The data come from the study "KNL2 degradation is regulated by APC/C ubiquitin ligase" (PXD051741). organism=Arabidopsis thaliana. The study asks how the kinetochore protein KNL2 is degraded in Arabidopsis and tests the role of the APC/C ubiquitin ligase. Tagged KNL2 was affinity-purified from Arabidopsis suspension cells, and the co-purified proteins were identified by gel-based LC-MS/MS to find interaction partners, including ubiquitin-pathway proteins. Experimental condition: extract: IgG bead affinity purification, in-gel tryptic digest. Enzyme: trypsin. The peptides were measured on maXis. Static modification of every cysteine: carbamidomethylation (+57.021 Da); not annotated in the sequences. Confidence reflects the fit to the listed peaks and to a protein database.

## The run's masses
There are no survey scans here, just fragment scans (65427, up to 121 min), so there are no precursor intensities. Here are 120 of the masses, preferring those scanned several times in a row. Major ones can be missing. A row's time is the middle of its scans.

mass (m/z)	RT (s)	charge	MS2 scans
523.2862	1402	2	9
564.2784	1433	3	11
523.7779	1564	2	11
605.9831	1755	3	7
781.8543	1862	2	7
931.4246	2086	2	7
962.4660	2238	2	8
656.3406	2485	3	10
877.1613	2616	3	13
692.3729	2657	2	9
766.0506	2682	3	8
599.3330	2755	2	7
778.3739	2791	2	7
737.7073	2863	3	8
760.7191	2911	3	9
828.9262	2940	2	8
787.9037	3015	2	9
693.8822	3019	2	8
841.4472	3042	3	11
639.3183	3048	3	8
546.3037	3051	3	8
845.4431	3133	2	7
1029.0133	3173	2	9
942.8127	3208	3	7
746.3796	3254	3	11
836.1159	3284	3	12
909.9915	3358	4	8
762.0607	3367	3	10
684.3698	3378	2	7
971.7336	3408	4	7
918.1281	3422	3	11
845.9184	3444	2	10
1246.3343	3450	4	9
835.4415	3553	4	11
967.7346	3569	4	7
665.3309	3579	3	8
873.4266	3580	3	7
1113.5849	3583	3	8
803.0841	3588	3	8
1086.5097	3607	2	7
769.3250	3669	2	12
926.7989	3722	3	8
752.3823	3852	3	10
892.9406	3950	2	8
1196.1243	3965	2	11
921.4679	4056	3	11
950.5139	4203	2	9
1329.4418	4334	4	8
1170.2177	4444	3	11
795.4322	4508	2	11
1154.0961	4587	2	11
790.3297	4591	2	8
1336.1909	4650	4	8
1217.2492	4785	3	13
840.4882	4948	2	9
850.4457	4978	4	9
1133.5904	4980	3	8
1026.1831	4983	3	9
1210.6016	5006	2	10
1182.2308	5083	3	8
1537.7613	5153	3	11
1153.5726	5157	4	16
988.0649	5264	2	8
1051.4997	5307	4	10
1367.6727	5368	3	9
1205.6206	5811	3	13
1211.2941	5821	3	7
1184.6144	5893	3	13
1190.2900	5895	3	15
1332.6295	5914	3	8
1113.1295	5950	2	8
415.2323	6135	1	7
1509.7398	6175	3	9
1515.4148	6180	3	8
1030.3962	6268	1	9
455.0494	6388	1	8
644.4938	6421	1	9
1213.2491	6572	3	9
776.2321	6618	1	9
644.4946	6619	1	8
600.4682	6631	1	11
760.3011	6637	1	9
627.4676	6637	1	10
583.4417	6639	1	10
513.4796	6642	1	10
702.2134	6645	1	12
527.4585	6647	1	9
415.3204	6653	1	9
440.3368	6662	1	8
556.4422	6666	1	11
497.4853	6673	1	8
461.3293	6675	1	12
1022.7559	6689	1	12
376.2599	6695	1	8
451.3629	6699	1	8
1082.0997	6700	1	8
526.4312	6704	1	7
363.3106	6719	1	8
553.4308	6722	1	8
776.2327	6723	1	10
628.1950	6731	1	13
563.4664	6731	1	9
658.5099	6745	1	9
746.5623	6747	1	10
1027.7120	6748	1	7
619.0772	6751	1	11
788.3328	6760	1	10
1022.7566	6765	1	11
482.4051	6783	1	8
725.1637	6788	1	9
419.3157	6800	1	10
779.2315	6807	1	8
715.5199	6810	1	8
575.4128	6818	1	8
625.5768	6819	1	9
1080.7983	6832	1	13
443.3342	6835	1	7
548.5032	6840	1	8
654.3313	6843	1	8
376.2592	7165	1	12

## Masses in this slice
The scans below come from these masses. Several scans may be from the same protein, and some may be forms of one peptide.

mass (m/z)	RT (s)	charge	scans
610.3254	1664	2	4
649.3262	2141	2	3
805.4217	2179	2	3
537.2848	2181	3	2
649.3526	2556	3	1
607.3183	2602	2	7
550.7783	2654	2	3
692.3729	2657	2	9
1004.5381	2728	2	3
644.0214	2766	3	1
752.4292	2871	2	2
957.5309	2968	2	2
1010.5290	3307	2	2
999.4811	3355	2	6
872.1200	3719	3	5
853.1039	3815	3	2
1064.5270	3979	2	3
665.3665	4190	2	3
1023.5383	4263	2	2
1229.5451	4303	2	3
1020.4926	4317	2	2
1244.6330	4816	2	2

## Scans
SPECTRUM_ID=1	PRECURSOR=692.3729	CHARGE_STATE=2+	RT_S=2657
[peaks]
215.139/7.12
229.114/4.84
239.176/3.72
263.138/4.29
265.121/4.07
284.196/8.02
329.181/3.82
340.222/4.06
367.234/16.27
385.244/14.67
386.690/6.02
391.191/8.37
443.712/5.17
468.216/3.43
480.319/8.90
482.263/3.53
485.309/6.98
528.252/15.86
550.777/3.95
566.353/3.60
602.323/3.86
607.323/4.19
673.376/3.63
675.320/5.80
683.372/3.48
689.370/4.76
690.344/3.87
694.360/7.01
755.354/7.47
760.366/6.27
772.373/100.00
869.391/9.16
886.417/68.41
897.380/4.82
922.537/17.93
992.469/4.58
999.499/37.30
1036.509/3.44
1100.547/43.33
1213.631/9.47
Putative peptide: GLLTLNPFHSER
Posterior probability: 0.99
Other contenders: none
From: 26S proteasome non-ATPase regulatory subunit 2 homolog B (RPN1B, Q6XJG8)
Marked peaks:
LT internal 215.139
b3 284.196
TLN internal 329.181
b4-H2O 367.234
b4 385.244
y6^2 386.690
y3 391.191
y7^2 443.712
b5-H2O 480.319
y4 528.252
y9^2 550.777
y10^2 607.323
y5 675.320
parent-H2O^2 683.372
y6-NH3 755.354
y6 772.373
y7-NH3 869.391
y7 886.417
y8 999.499
y9 1100.547
y10 1213.631

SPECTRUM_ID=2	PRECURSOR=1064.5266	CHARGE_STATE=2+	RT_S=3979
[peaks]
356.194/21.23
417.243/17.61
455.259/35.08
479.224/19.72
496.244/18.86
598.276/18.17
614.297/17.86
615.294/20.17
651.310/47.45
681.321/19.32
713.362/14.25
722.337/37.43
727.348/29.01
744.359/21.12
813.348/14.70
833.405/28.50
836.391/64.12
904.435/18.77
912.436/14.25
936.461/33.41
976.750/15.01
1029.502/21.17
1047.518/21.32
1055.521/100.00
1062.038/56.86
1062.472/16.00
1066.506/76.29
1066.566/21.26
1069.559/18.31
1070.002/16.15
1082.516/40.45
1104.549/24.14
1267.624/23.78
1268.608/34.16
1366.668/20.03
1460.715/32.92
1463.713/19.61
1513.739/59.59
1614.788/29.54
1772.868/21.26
Putative peptide: QNLSATFVNAFVNAGFGQDK
Posterior probability: 0.90
Other contenders: none
From: 26S proteasome non-ATPase regulatory subunit 2 homolog B (RPN1B, Q6XJG8)
Marked peaks:
b3 356.194
b5-H2O 496.244
b6-NH3 598.276
y6 651.310
y7 722.337
b7-H2O 744.359
y8 836.391
b10-NH3 1029.502
parent-H2O^2 1055.521
y10 1082.516
y12 1267.624
y13 1366.668
b14-NH3 1460.715
y14 1513.739
y15 1614.788
y17 1772.868

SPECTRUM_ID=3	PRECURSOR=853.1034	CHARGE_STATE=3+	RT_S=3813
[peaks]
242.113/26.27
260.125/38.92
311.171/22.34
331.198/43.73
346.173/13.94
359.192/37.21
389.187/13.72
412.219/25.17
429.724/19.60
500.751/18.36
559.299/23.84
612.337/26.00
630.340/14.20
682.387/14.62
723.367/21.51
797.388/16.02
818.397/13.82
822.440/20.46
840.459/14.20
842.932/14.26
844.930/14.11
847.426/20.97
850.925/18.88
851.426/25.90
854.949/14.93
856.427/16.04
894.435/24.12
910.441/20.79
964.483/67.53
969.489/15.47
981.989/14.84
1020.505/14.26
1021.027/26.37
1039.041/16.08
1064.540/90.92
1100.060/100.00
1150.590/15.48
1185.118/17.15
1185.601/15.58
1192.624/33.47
Putative peptide: TSAVASLGM(ox)IQLWDVETGLGHLDK
Posterior probability: 0.90
Other contenders: none
From: 26S proteasome non-ATPase regulatory subunit 2 homolog B (RPN1B, Q6XJG8)
Marked peaks:
b3-H2O 242.113
b3 260.125
a4 331.198
b4 359.192
M(ox)IQ internal 389.187
b5-H2O 412.219
b7-H2O 612.337
b7 630.340
y6 682.387
y8-H2O 822.440
y8 840.459
parent-NH3^3 847.426
y17^2 964.483
y9 969.489
y18^2 1021.027
y19^2 1064.540
y20^2 1100.060
y22^2 1185.118

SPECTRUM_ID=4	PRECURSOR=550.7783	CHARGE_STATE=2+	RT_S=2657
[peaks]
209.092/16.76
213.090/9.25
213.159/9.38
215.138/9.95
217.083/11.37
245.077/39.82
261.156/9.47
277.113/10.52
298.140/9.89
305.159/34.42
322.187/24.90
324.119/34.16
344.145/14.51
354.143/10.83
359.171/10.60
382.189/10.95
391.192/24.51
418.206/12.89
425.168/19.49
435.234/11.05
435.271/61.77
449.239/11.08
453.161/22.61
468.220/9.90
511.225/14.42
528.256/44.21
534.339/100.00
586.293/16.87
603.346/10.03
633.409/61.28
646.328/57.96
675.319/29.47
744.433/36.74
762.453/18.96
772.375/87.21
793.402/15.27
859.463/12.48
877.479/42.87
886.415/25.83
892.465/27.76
Compared with scan 1, this peptide measures about 283.19 Da lighter. Recurring here: scan 1's y3, y4, y5, y6 and y7.
Putative peptide: TLNPFHSER
Posterior probability: 0.99
Other contenders: none
From: 26S proteasome non-ATPase regulatory subunit 2 homolog B (RPN1B, Q6XJG8)
Marked peaks:
b2 215.138
HSE internal 354.143
NPF internal 359.171
PFH internal 382.189
y3 391.192
y4-NH3 511.225
y4 528.256
y5 675.319
y6 772.375
y7 886.415

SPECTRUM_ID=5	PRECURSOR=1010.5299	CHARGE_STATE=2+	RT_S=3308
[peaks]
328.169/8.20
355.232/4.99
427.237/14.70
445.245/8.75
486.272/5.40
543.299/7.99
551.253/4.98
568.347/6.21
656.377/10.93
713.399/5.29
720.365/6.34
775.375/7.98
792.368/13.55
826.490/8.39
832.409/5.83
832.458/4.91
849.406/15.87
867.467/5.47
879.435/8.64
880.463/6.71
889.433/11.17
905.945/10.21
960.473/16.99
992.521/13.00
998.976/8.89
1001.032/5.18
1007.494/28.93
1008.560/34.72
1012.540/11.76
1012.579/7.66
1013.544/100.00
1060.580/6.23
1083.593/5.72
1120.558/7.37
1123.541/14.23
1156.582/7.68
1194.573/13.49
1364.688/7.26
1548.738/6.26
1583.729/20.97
Putative peptide: IGAIMGLGIAYAGSQNDQIK
Posterior probability: 0.99
Other contenders: none
From: 26S proteasome non-ATPase regulatory subunit 2 homolog B (RPN1B, Q6XJG8)
Marked peaks:
b4 355.232
b5 486.272
b6 543.299
b7 656.377
b8 713.399
b9 826.490
y7 832.409
y8 889.433
y9 960.473
b11 1060.580
y10 1123.541
y11 1194.573
y13 1364.688

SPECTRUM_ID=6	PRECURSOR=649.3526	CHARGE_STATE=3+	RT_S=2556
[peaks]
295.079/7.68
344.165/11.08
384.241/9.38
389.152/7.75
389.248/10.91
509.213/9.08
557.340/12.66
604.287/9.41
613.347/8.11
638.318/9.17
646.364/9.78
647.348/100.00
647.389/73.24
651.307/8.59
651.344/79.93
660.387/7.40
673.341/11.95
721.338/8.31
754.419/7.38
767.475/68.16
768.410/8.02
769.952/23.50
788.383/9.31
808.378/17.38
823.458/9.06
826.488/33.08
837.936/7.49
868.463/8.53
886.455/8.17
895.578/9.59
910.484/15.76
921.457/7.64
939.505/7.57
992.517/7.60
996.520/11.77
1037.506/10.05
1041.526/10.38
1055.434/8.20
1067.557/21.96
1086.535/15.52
Putative peptide: M(ox)M(ox)LTVDQSLKPISVPVR
Posterior probability: 0.90
Other contenders: none
From: 26S proteasome non-ATPase regulatory subunit 2 homolog B (RPN1B, Q6XJG8)
Marked peaks:
b2 295.079
b3-CH4SO 344.165
y7^2 384.241
b4 509.213
y5 557.340
y7 767.475
y14^2 769.952
y15^2 826.488
b16^2 886.455
y8 895.578

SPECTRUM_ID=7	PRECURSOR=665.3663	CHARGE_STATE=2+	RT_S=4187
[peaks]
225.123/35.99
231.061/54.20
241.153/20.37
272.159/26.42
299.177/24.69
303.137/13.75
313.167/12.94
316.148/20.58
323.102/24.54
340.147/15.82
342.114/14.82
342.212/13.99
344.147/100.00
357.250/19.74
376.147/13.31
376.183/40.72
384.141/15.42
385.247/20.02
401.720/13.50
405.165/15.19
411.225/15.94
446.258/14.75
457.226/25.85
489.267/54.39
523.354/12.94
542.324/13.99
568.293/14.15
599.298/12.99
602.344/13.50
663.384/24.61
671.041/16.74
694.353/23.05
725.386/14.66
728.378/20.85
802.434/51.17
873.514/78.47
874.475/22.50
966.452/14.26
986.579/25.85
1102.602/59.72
Putative peptide: DDLIASLILNDK
Posterior probability: 0.99
Other contenders: none
From: a variant or close relative of Mitochondrial outer membrane protein porin 3 (VDAC3, Q9SMX3)
Marked peaks:
b2 231.061
IAS internal 272.159
a3 316.148
b3 344.147
y3 376.183
LIAS internal 385.247
b4 457.226
y4 489.267
y5 602.344
b7 728.378
y8 873.514
y9 986.579

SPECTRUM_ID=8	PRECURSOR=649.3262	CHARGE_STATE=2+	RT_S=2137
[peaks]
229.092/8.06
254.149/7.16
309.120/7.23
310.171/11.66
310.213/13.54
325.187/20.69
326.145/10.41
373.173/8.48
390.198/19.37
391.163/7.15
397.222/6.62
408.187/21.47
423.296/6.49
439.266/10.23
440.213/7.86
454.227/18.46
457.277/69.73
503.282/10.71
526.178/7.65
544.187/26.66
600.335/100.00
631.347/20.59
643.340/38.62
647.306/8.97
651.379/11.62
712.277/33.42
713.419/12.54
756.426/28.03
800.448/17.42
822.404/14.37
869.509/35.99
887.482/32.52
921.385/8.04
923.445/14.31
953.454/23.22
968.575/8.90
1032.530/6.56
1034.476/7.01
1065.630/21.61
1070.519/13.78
Putative peptide: QVFTSCTDLVK
Posterior probability: 0.90
Other contenders: none
From: 26S proteasome non-ATPase regulatory subunit 2 homolog B (RPN1B, Q6XJG8)
Marked peaks:
y7 822.404
b8-H2O 921.385
y8 923.445
b9-H2O 1034.476
y9 1070.519

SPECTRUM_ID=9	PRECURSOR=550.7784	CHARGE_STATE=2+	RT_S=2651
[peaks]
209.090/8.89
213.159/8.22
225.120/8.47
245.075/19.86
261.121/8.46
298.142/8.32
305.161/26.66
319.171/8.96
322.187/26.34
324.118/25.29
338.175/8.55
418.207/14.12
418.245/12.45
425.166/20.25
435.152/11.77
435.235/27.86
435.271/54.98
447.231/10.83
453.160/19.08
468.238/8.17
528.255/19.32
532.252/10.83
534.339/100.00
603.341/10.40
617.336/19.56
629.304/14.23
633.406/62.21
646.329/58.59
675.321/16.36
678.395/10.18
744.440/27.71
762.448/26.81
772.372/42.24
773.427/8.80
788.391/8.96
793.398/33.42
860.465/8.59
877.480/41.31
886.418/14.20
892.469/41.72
Same precursor as scan 4 and at about the same time. The peaks in common include that scan's y4, y5, y6 and y7.
Putative peptide: TLNPFHSER
Posterior probability: 0.85
Other contenders: other, probability 0.15
From: 26S proteasome non-ATPase regulatory subunit 2 homolog B (RPN1B, Q6XJG8)
Marked peaks:
y4 528.255
y5 675.321
y6 772.372
y7 886.418

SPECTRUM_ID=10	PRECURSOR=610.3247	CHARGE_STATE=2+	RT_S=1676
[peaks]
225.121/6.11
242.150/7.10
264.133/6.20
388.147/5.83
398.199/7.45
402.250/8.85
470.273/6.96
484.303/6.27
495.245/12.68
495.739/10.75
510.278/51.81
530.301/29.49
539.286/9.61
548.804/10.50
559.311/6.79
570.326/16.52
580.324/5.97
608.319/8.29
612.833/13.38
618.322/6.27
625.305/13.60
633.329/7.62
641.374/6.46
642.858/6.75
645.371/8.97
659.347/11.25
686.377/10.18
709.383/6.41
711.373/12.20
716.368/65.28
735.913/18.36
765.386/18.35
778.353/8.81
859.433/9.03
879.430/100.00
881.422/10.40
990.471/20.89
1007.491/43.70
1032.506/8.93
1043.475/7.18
Putative peptide: VLQYGEQNIR
Posterior probability: 0.99
Other contenders: none
From: 26S proteasome non-ATPase regulatory subunit 2 homolog B (RPN1B, Q6XJG8)
Marked peaks:
LQ internal 242.150
y3 402.250
y8-H2O^2 495.245
y8-NH3^2 495.739
y4 530.301
y5 659.347
y6 716.368
y7 879.430
y8-NH3 990.471
y8 1007.491

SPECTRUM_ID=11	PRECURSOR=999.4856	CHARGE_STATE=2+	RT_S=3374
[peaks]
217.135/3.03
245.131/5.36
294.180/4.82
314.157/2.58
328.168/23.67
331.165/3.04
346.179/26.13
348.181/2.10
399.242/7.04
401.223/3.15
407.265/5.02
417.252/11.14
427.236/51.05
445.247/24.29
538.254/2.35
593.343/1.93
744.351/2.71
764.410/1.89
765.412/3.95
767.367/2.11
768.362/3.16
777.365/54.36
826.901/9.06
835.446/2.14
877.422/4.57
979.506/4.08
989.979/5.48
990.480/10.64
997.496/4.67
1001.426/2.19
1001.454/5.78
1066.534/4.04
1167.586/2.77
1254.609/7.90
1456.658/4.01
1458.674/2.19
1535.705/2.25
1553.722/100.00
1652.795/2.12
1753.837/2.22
Putative peptide: LMTVPSDSTSGSAGNWLFK
Posterior probability: 0.99
Other contenders: none
From: 26S proteasome non-ATPase regulatory subunit 2 homolog B (RPN1B, Q6XJG8)
Marked peaks:
a2 217.135
b2 245.131
y2 294.180
b3-H2O 328.168
b3 346.179
y3 407.265
a4 417.252
b4-H2O 427.236
b4 445.247
y4 593.343
y6 764.410
y15-H2O^2 768.362
y15^2 777.365
y16^2 826.901
y7 835.446
y17^2 877.422
y9 979.506
parent-H2O^2 990.480
b10-H2O 1001.454
y10 1066.534
y11 1167.586
y12 1254.609
y14 1456.658
y15-H2O 1535.705
y15 1553.722
y16 1652.795
y17 1753.837

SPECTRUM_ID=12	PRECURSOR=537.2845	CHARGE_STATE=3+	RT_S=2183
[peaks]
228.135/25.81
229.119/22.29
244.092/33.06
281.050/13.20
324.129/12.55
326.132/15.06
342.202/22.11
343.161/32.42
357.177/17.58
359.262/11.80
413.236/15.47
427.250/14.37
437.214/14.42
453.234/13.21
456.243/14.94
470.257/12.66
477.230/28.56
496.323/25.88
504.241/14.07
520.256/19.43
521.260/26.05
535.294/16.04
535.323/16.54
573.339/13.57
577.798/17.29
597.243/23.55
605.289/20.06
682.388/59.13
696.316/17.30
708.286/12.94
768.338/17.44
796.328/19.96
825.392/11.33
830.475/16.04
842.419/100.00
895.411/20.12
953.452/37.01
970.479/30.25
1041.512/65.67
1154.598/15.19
Putative peptide: VQDLLAQCGEHLVK
Posterior probability: 0.99
Other contenders: none
From: 26S proteasome non-ATPase regulatory subunit 2 homolog B (RPN1B, Q6XJG8)
Marked peaks:
b2 228.135
DL internal 229.119
QD internal 244.092
GEH internal 324.129
b3-NH3 326.132
DLL internal 342.202
b3 343.161
QDL internal 357.177
y3 359.262
DLLA internal 413.236
GEHL internal 437.214
b4 456.243
QDLL internal 470.257
y8-NH3^2 477.230
y4 496.323
y9^2 521.260
y10^2 577.798
y6 682.388
y7-NH3 825.392
y7 842.419
y8-NH3 953.452
y8 970.479
y9 1041.512
y10 1154.598

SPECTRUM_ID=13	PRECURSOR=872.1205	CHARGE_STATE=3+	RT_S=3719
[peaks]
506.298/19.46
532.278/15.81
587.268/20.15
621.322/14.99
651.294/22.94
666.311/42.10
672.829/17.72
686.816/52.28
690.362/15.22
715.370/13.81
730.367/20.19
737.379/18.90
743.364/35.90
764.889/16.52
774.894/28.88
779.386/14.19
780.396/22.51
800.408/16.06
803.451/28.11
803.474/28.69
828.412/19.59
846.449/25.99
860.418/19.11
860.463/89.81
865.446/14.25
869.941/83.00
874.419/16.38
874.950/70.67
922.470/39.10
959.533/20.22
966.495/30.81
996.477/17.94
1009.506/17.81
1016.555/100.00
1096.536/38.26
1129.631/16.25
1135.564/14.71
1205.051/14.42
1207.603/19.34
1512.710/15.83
Putative peptide: YFHSNDNPVVAGALLGVGIVNCGIK
Posterior probability: 0.90
Other contenders: none
From: 26S proteasome non-ATPase regulatory subunit 2 homolog B (RPN1B, Q6XJG8)
Marked peaks:
b10^2 587.268
b12^2 651.294
b13^2 686.816
y6 690.362
b14^2 743.364
y7 803.451
b16^2 828.412
y8 860.463
y9 959.533
y10 1016.555
y11 1129.631

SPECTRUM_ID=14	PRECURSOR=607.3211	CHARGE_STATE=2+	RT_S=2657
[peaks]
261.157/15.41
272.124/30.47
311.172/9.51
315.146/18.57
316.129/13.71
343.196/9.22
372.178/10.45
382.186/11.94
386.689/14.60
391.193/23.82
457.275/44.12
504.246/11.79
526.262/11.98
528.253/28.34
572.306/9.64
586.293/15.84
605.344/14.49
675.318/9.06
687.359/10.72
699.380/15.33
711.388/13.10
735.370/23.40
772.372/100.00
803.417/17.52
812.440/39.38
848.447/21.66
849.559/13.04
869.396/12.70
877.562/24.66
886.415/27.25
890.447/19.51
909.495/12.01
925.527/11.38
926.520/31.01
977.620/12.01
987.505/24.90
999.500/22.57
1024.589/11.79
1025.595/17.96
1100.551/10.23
Compared with scan 9, this peptide measures about 113.09 Da heavier. Recurring here: scan 9's y4, y5, y6 and y7.
Putative peptide: LTLNPFHSER
Posterior probability: 0.99
Other contenders: none
From: 26S proteasome non-ATPase regulatory subunit 2 homolog B (RPN1B, Q6XJG8)
Marked peaks:
PFH internal 382.186
y6^2 386.689
y3 391.193
y4 528.253
y5 675.318
y6 772.372
y7-NH3 869.396
y7 886.415
y8 999.500
y9 1100.551

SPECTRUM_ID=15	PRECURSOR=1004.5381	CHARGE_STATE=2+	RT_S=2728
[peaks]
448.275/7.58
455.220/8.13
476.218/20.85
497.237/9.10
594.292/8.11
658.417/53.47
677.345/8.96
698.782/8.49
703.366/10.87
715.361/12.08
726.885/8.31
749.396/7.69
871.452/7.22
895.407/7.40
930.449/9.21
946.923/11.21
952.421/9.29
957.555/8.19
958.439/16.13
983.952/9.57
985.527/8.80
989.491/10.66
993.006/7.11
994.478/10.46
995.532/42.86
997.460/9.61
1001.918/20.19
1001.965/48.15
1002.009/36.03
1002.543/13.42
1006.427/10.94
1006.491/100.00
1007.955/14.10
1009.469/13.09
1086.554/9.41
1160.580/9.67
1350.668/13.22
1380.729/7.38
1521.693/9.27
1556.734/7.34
Putative peptide: ENAITVGTQHALDPLTTVK
Posterior probability: 0.60
Other contenders: other, probability 0.40
From: Mitochondrial outer membrane protein porin 3 (VDAC3, Q9SMX3), if the peptide is right
Marked peaks:
y4 448.275
y6 658.417
b14-H2O^2 715.361
y9 957.555
parent-H2O^2 995.532
b13 1350.668
y13 1380.729

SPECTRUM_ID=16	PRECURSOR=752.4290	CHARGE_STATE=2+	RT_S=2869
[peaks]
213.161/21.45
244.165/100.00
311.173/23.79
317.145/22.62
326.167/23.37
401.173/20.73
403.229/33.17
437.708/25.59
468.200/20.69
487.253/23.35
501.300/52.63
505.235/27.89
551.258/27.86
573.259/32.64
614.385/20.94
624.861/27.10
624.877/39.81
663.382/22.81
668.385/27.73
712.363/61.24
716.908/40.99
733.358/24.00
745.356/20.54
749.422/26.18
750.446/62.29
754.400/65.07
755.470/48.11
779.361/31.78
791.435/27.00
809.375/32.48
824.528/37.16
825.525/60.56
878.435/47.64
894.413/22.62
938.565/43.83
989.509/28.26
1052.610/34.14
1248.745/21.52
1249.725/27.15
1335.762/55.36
Putative peptide: APSPVNNPLLGSLPK
Posterior probability: 0.99
Other contenders: none
From: Topless-related protein 1 (TPR1, Q0WV90)
Marked peaks:
y2 244.165
PVN internal 311.173
y5 501.300
y6 614.385
y12^2 624.877
y13^2 668.385
y14^2 716.908
y8 824.528
y9 938.565
y10 1052.610
y12 1248.745
y13 1335.762

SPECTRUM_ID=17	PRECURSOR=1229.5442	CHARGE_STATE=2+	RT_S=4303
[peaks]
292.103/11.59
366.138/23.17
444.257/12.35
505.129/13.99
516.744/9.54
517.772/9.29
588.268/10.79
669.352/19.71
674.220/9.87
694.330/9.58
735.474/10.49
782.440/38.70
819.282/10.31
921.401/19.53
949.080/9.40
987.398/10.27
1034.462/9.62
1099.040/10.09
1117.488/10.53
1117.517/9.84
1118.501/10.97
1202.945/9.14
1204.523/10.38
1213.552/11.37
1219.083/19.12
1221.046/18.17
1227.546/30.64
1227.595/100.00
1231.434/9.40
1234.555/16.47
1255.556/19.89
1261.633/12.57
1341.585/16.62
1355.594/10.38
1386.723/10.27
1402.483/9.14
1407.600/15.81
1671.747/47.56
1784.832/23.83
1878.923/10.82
Putative peptide: NDCDPAFALLSGYIDNEDSSVR
Posterior probability: 0.60
Other contenders: other, probability 0.40
From: 26S proteasome non-ATPase regulatory subunit 2 homolog B (RPN1B, Q6XJG8), if the peptide is right
Marked peaks:
b4 505.129
y8 921.401
b9-NH3 987.398
y9 1034.462
b10 1117.488
b11 1204.523
parent-NH3^2 1221.046
y12 1341.585
b13-NH3 1407.600

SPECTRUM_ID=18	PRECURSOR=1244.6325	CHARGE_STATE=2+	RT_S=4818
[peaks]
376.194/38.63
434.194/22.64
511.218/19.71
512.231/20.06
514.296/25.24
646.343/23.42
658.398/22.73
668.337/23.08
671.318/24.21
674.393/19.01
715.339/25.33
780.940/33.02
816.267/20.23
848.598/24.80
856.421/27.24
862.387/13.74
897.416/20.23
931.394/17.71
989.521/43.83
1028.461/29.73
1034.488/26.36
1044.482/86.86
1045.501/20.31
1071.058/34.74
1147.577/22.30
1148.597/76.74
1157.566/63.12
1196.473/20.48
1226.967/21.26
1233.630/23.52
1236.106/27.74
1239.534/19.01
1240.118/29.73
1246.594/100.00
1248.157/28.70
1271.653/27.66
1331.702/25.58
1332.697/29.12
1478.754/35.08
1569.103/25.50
Putative peptide: FAEYPNALQIALFLDNMQYVK
Posterior probability: 0.90
Other contenders: none
From: 26S proteasome non-ATPase regulatory subunit 2 homolog B (RPN1B, Q6XJG8)
Marked peaks:
b4 511.218
y5 668.337
y7 897.416
y17^2 989.521
b9 1034.488
y18^2 1071.058
b10 1147.577
y9 1157.566
parent-NH3^2 1236.106
b12 1331.702
b12 M+1 1332.697
b13 1478.754

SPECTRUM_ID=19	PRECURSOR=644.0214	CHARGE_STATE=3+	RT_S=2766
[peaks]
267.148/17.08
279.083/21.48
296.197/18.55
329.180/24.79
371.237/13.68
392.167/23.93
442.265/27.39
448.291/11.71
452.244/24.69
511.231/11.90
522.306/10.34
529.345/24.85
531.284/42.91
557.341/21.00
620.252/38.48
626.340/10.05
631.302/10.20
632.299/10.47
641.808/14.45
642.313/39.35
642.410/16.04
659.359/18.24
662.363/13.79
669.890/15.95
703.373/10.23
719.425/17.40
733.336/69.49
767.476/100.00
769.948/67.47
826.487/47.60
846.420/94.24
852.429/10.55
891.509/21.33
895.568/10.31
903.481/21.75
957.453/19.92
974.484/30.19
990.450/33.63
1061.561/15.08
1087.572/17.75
Putative peptide: M(ox)MLTVDQSLKPISVPVR
Posterior probability: 0.50
Other contenders: MM(ox)LTVDQSLKPISVPVR, probability 0.50
From: 26S proteasome non-ATPase regulatory subunit 2 homolog B (RPN1B, Q6XJG8)
Marked peaks, assuming the first:
b2 279.083
VPV internal 296.197
QSL internal 329.180
y3 371.237
b3 392.167
y8^2 448.291
y5 557.341
y12^2 669.890
y13^2 719.425
y7 767.476
y14^2 769.948
y15^2 826.487
y8 895.568

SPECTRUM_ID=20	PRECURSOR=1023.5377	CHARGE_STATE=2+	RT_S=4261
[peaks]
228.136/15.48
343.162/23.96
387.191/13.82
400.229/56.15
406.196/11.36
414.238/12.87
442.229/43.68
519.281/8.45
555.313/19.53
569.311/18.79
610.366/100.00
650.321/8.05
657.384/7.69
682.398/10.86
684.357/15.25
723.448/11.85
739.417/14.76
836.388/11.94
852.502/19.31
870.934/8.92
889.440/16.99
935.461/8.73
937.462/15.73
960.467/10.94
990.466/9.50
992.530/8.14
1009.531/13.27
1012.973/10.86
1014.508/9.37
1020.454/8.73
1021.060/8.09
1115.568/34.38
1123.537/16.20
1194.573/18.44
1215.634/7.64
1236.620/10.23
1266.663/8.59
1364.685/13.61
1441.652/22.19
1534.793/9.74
Putative peptide: (+26)-IGAIMGLGIAYAGSQNDQIK
Posterior probability: 0.35
Other contenders: other, probability 0.65
From: 26S proteasome non-ATPase regulatory subunit 2 homolog B (RPN1B, Q6XJG8), if the peptide is right
Marked peaks:
GLG internal 228.136
b6 569.311
b7 682.398
b8 739.417
b9 852.502
y8 889.440
y9 960.467
y10 1123.537
y11 1194.573
y13 1364.685
y15 1534.793

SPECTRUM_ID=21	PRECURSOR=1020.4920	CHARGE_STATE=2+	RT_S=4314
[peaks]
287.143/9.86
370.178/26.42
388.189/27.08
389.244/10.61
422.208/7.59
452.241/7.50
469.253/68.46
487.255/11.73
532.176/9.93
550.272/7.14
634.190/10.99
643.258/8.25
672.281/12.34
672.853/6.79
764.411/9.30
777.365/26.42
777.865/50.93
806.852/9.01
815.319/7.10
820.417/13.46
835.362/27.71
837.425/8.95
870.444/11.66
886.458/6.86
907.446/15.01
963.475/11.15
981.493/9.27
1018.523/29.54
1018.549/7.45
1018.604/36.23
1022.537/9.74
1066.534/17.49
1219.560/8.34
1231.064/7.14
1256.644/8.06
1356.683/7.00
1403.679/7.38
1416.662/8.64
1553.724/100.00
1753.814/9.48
Putative peptide: (ac)-LMTVPSDSTSGSAGNWLFK
Posterior probability: 0.40
Other contenders: other, probability 0.60
From: 26S proteasome non-ATPase regulatory subunit 2 homolog B (RPN1B, Q6XJG8), if the peptide is right
Marked peaks:
b2 287.143
b3-H2O 370.178
b3 388.189
b4-H2O 469.253
b4 487.255
y6 764.411
y15^2 777.365
y10 1066.534
y15 1553.724
y17 1753.814

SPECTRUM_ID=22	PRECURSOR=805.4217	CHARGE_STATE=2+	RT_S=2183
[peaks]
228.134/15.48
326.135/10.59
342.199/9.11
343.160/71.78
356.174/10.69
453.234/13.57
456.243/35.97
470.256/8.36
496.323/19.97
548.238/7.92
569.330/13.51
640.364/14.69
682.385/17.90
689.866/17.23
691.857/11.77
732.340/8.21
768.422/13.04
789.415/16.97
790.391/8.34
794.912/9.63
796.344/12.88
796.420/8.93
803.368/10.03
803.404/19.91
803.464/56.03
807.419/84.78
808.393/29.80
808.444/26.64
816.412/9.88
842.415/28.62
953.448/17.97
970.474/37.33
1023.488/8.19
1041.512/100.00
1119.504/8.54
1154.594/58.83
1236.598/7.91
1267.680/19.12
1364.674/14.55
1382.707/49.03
The same neutral mass as scan 12, in a different charge state and at about the same time. The peaks in common include that scan's b3, b4, y4, y6, y7, y8, y9 and y10.
Putative peptide: VQDLLAQCGEHLVK
Posterior probability: 0.99
Other contenders: none
From: 26S proteasome non-ATPase regulatory subunit 2 homolog B (RPN1B, Q6XJG8)
Marked peaks:
b2 228.134
b3-NH3 326.135
DLL internal 342.199
b3 343.160
b4 456.243
QDLL internal 470.256
y4 496.323
b5 569.330
b6 640.364
y6 682.385
y12^2 691.857
b7 768.422
parent-H2O^2 796.420
y7 842.415
y8-NH3 953.448
y8 970.474
y9 1041.512
y10 1154.594
y11 1267.680
y12 1382.707

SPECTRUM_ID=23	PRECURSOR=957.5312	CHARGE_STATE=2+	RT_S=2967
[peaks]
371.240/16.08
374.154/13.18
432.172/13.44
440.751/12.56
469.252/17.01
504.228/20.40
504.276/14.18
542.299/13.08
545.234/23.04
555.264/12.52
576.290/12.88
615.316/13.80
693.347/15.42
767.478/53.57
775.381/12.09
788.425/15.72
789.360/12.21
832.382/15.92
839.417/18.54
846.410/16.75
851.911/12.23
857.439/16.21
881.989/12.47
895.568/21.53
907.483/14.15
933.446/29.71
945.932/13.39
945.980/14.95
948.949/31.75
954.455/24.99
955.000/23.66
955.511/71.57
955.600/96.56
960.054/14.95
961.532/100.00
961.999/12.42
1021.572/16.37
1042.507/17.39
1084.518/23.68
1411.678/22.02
Putative peptide: MMLTVDQSLKPISVPVR
Posterior probability: 0.90
Other contenders: none
From: 26S proteasome non-ATPase regulatory subunit 2 homolog B (RPN1B, Q6XJG8)
Marked peaks:
y3 371.240
b5 576.290
y7 767.478
y8 895.568

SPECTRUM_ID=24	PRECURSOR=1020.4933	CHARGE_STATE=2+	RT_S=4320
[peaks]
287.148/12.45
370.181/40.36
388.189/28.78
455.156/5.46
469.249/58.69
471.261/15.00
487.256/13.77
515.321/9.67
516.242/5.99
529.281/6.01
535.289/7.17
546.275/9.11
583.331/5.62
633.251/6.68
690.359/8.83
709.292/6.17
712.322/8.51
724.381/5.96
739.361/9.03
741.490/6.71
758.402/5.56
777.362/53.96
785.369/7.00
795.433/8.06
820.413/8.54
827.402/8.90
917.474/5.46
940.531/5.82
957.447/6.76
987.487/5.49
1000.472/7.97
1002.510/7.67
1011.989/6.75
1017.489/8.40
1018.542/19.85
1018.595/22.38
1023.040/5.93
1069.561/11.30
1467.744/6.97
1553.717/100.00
Putative peptide: (ac)-LMTVPSDSTSGSAGNWLFK
Posterior probability: 0.40
Other contenders: other, probability 0.60
From: 26S proteasome non-ATPase regulatory subunit 2 homolog B (RPN1B, Q6XJG8), if the peptide is right
Marked peaks:
b3-H2O 370.181
b3 388.189
b4-H2O 469.249
b4 487.256
y5-NH3 690.359
y15^2 777.362
y15 1553.717

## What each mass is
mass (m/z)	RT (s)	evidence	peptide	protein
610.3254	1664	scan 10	VLQYGEQNIR	RPN1B
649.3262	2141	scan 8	QVFTSCTDLVK	RPN1B
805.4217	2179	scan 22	VQDLLAQCGEHLVK	RPN1B
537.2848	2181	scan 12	VQDLLAQCGEHLVK	RPN1B
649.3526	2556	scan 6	M(ox)M(ox)LTVDQSLKPISVPVR	RPN1B
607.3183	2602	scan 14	LTLNPFHSER	RPN1B
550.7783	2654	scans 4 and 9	TLNPFHSER	RPN1B
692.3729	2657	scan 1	GLLTLNPFHSER	RPN1B
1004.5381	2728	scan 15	ENAITVGTQHALDPLTTVK (uncertain)	VDAC3, if the peptide is right
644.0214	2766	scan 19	M(ox)MLTVDQSLKPISVPVR (site uncertain)	RPN1B
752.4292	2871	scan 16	APSPVNNPLLGSLPK	TPR1
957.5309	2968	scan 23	MMLTVDQSLKPISVPVR	RPN1B
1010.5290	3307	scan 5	IGAIMGLGIAYAGSQNDQIK	RPN1B
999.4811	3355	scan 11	LMTVPSDSTSGSAGNWLFK	RPN1B
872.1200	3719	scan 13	YFHSNDNPVVAGALLGVGIVNCGIK	RPN1B
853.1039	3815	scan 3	TSAVASLGM(ox)IQLWDVETGLGHLDK	RPN1B
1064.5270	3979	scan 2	QNLSATFVNAFVNAGFGQDK	RPN1B
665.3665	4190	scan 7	DDLIASLILNDK	a variant or close relative of VDAC3
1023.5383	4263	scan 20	(+26)-IGAIMGLGIAYAGSQNDQIK (only a guess)	RPN1B, if the peptide is right
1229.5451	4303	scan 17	NDCDPAFALLSGYIDNEDSSVR (uncertain)	RPN1B, if the peptide is right
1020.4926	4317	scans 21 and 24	(ac)-LMTVPSDSTSGSAGNWLFK (only a guess)	RPN1B, if the peptide is right
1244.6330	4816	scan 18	FAEYPNALQIALFLDNMQYVK	RPN1B

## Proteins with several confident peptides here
- Scans 1, 2, 3, 4, 5, 6, 8, 9, 10, 11, 12, 13, 14, 18, 19, 22 and 23: 13 peptides of 26S proteasome non-ATPase regulatory subunit 2 homolog B (RPN1B, Q6XJG8). These scans cover residues 254-285, 368-406, 413-461, 484-503, 614-627, 660-669, 756-767 and 811-827 of its 891 residues. Scans 17, 20, 21 and 24 may belong here too.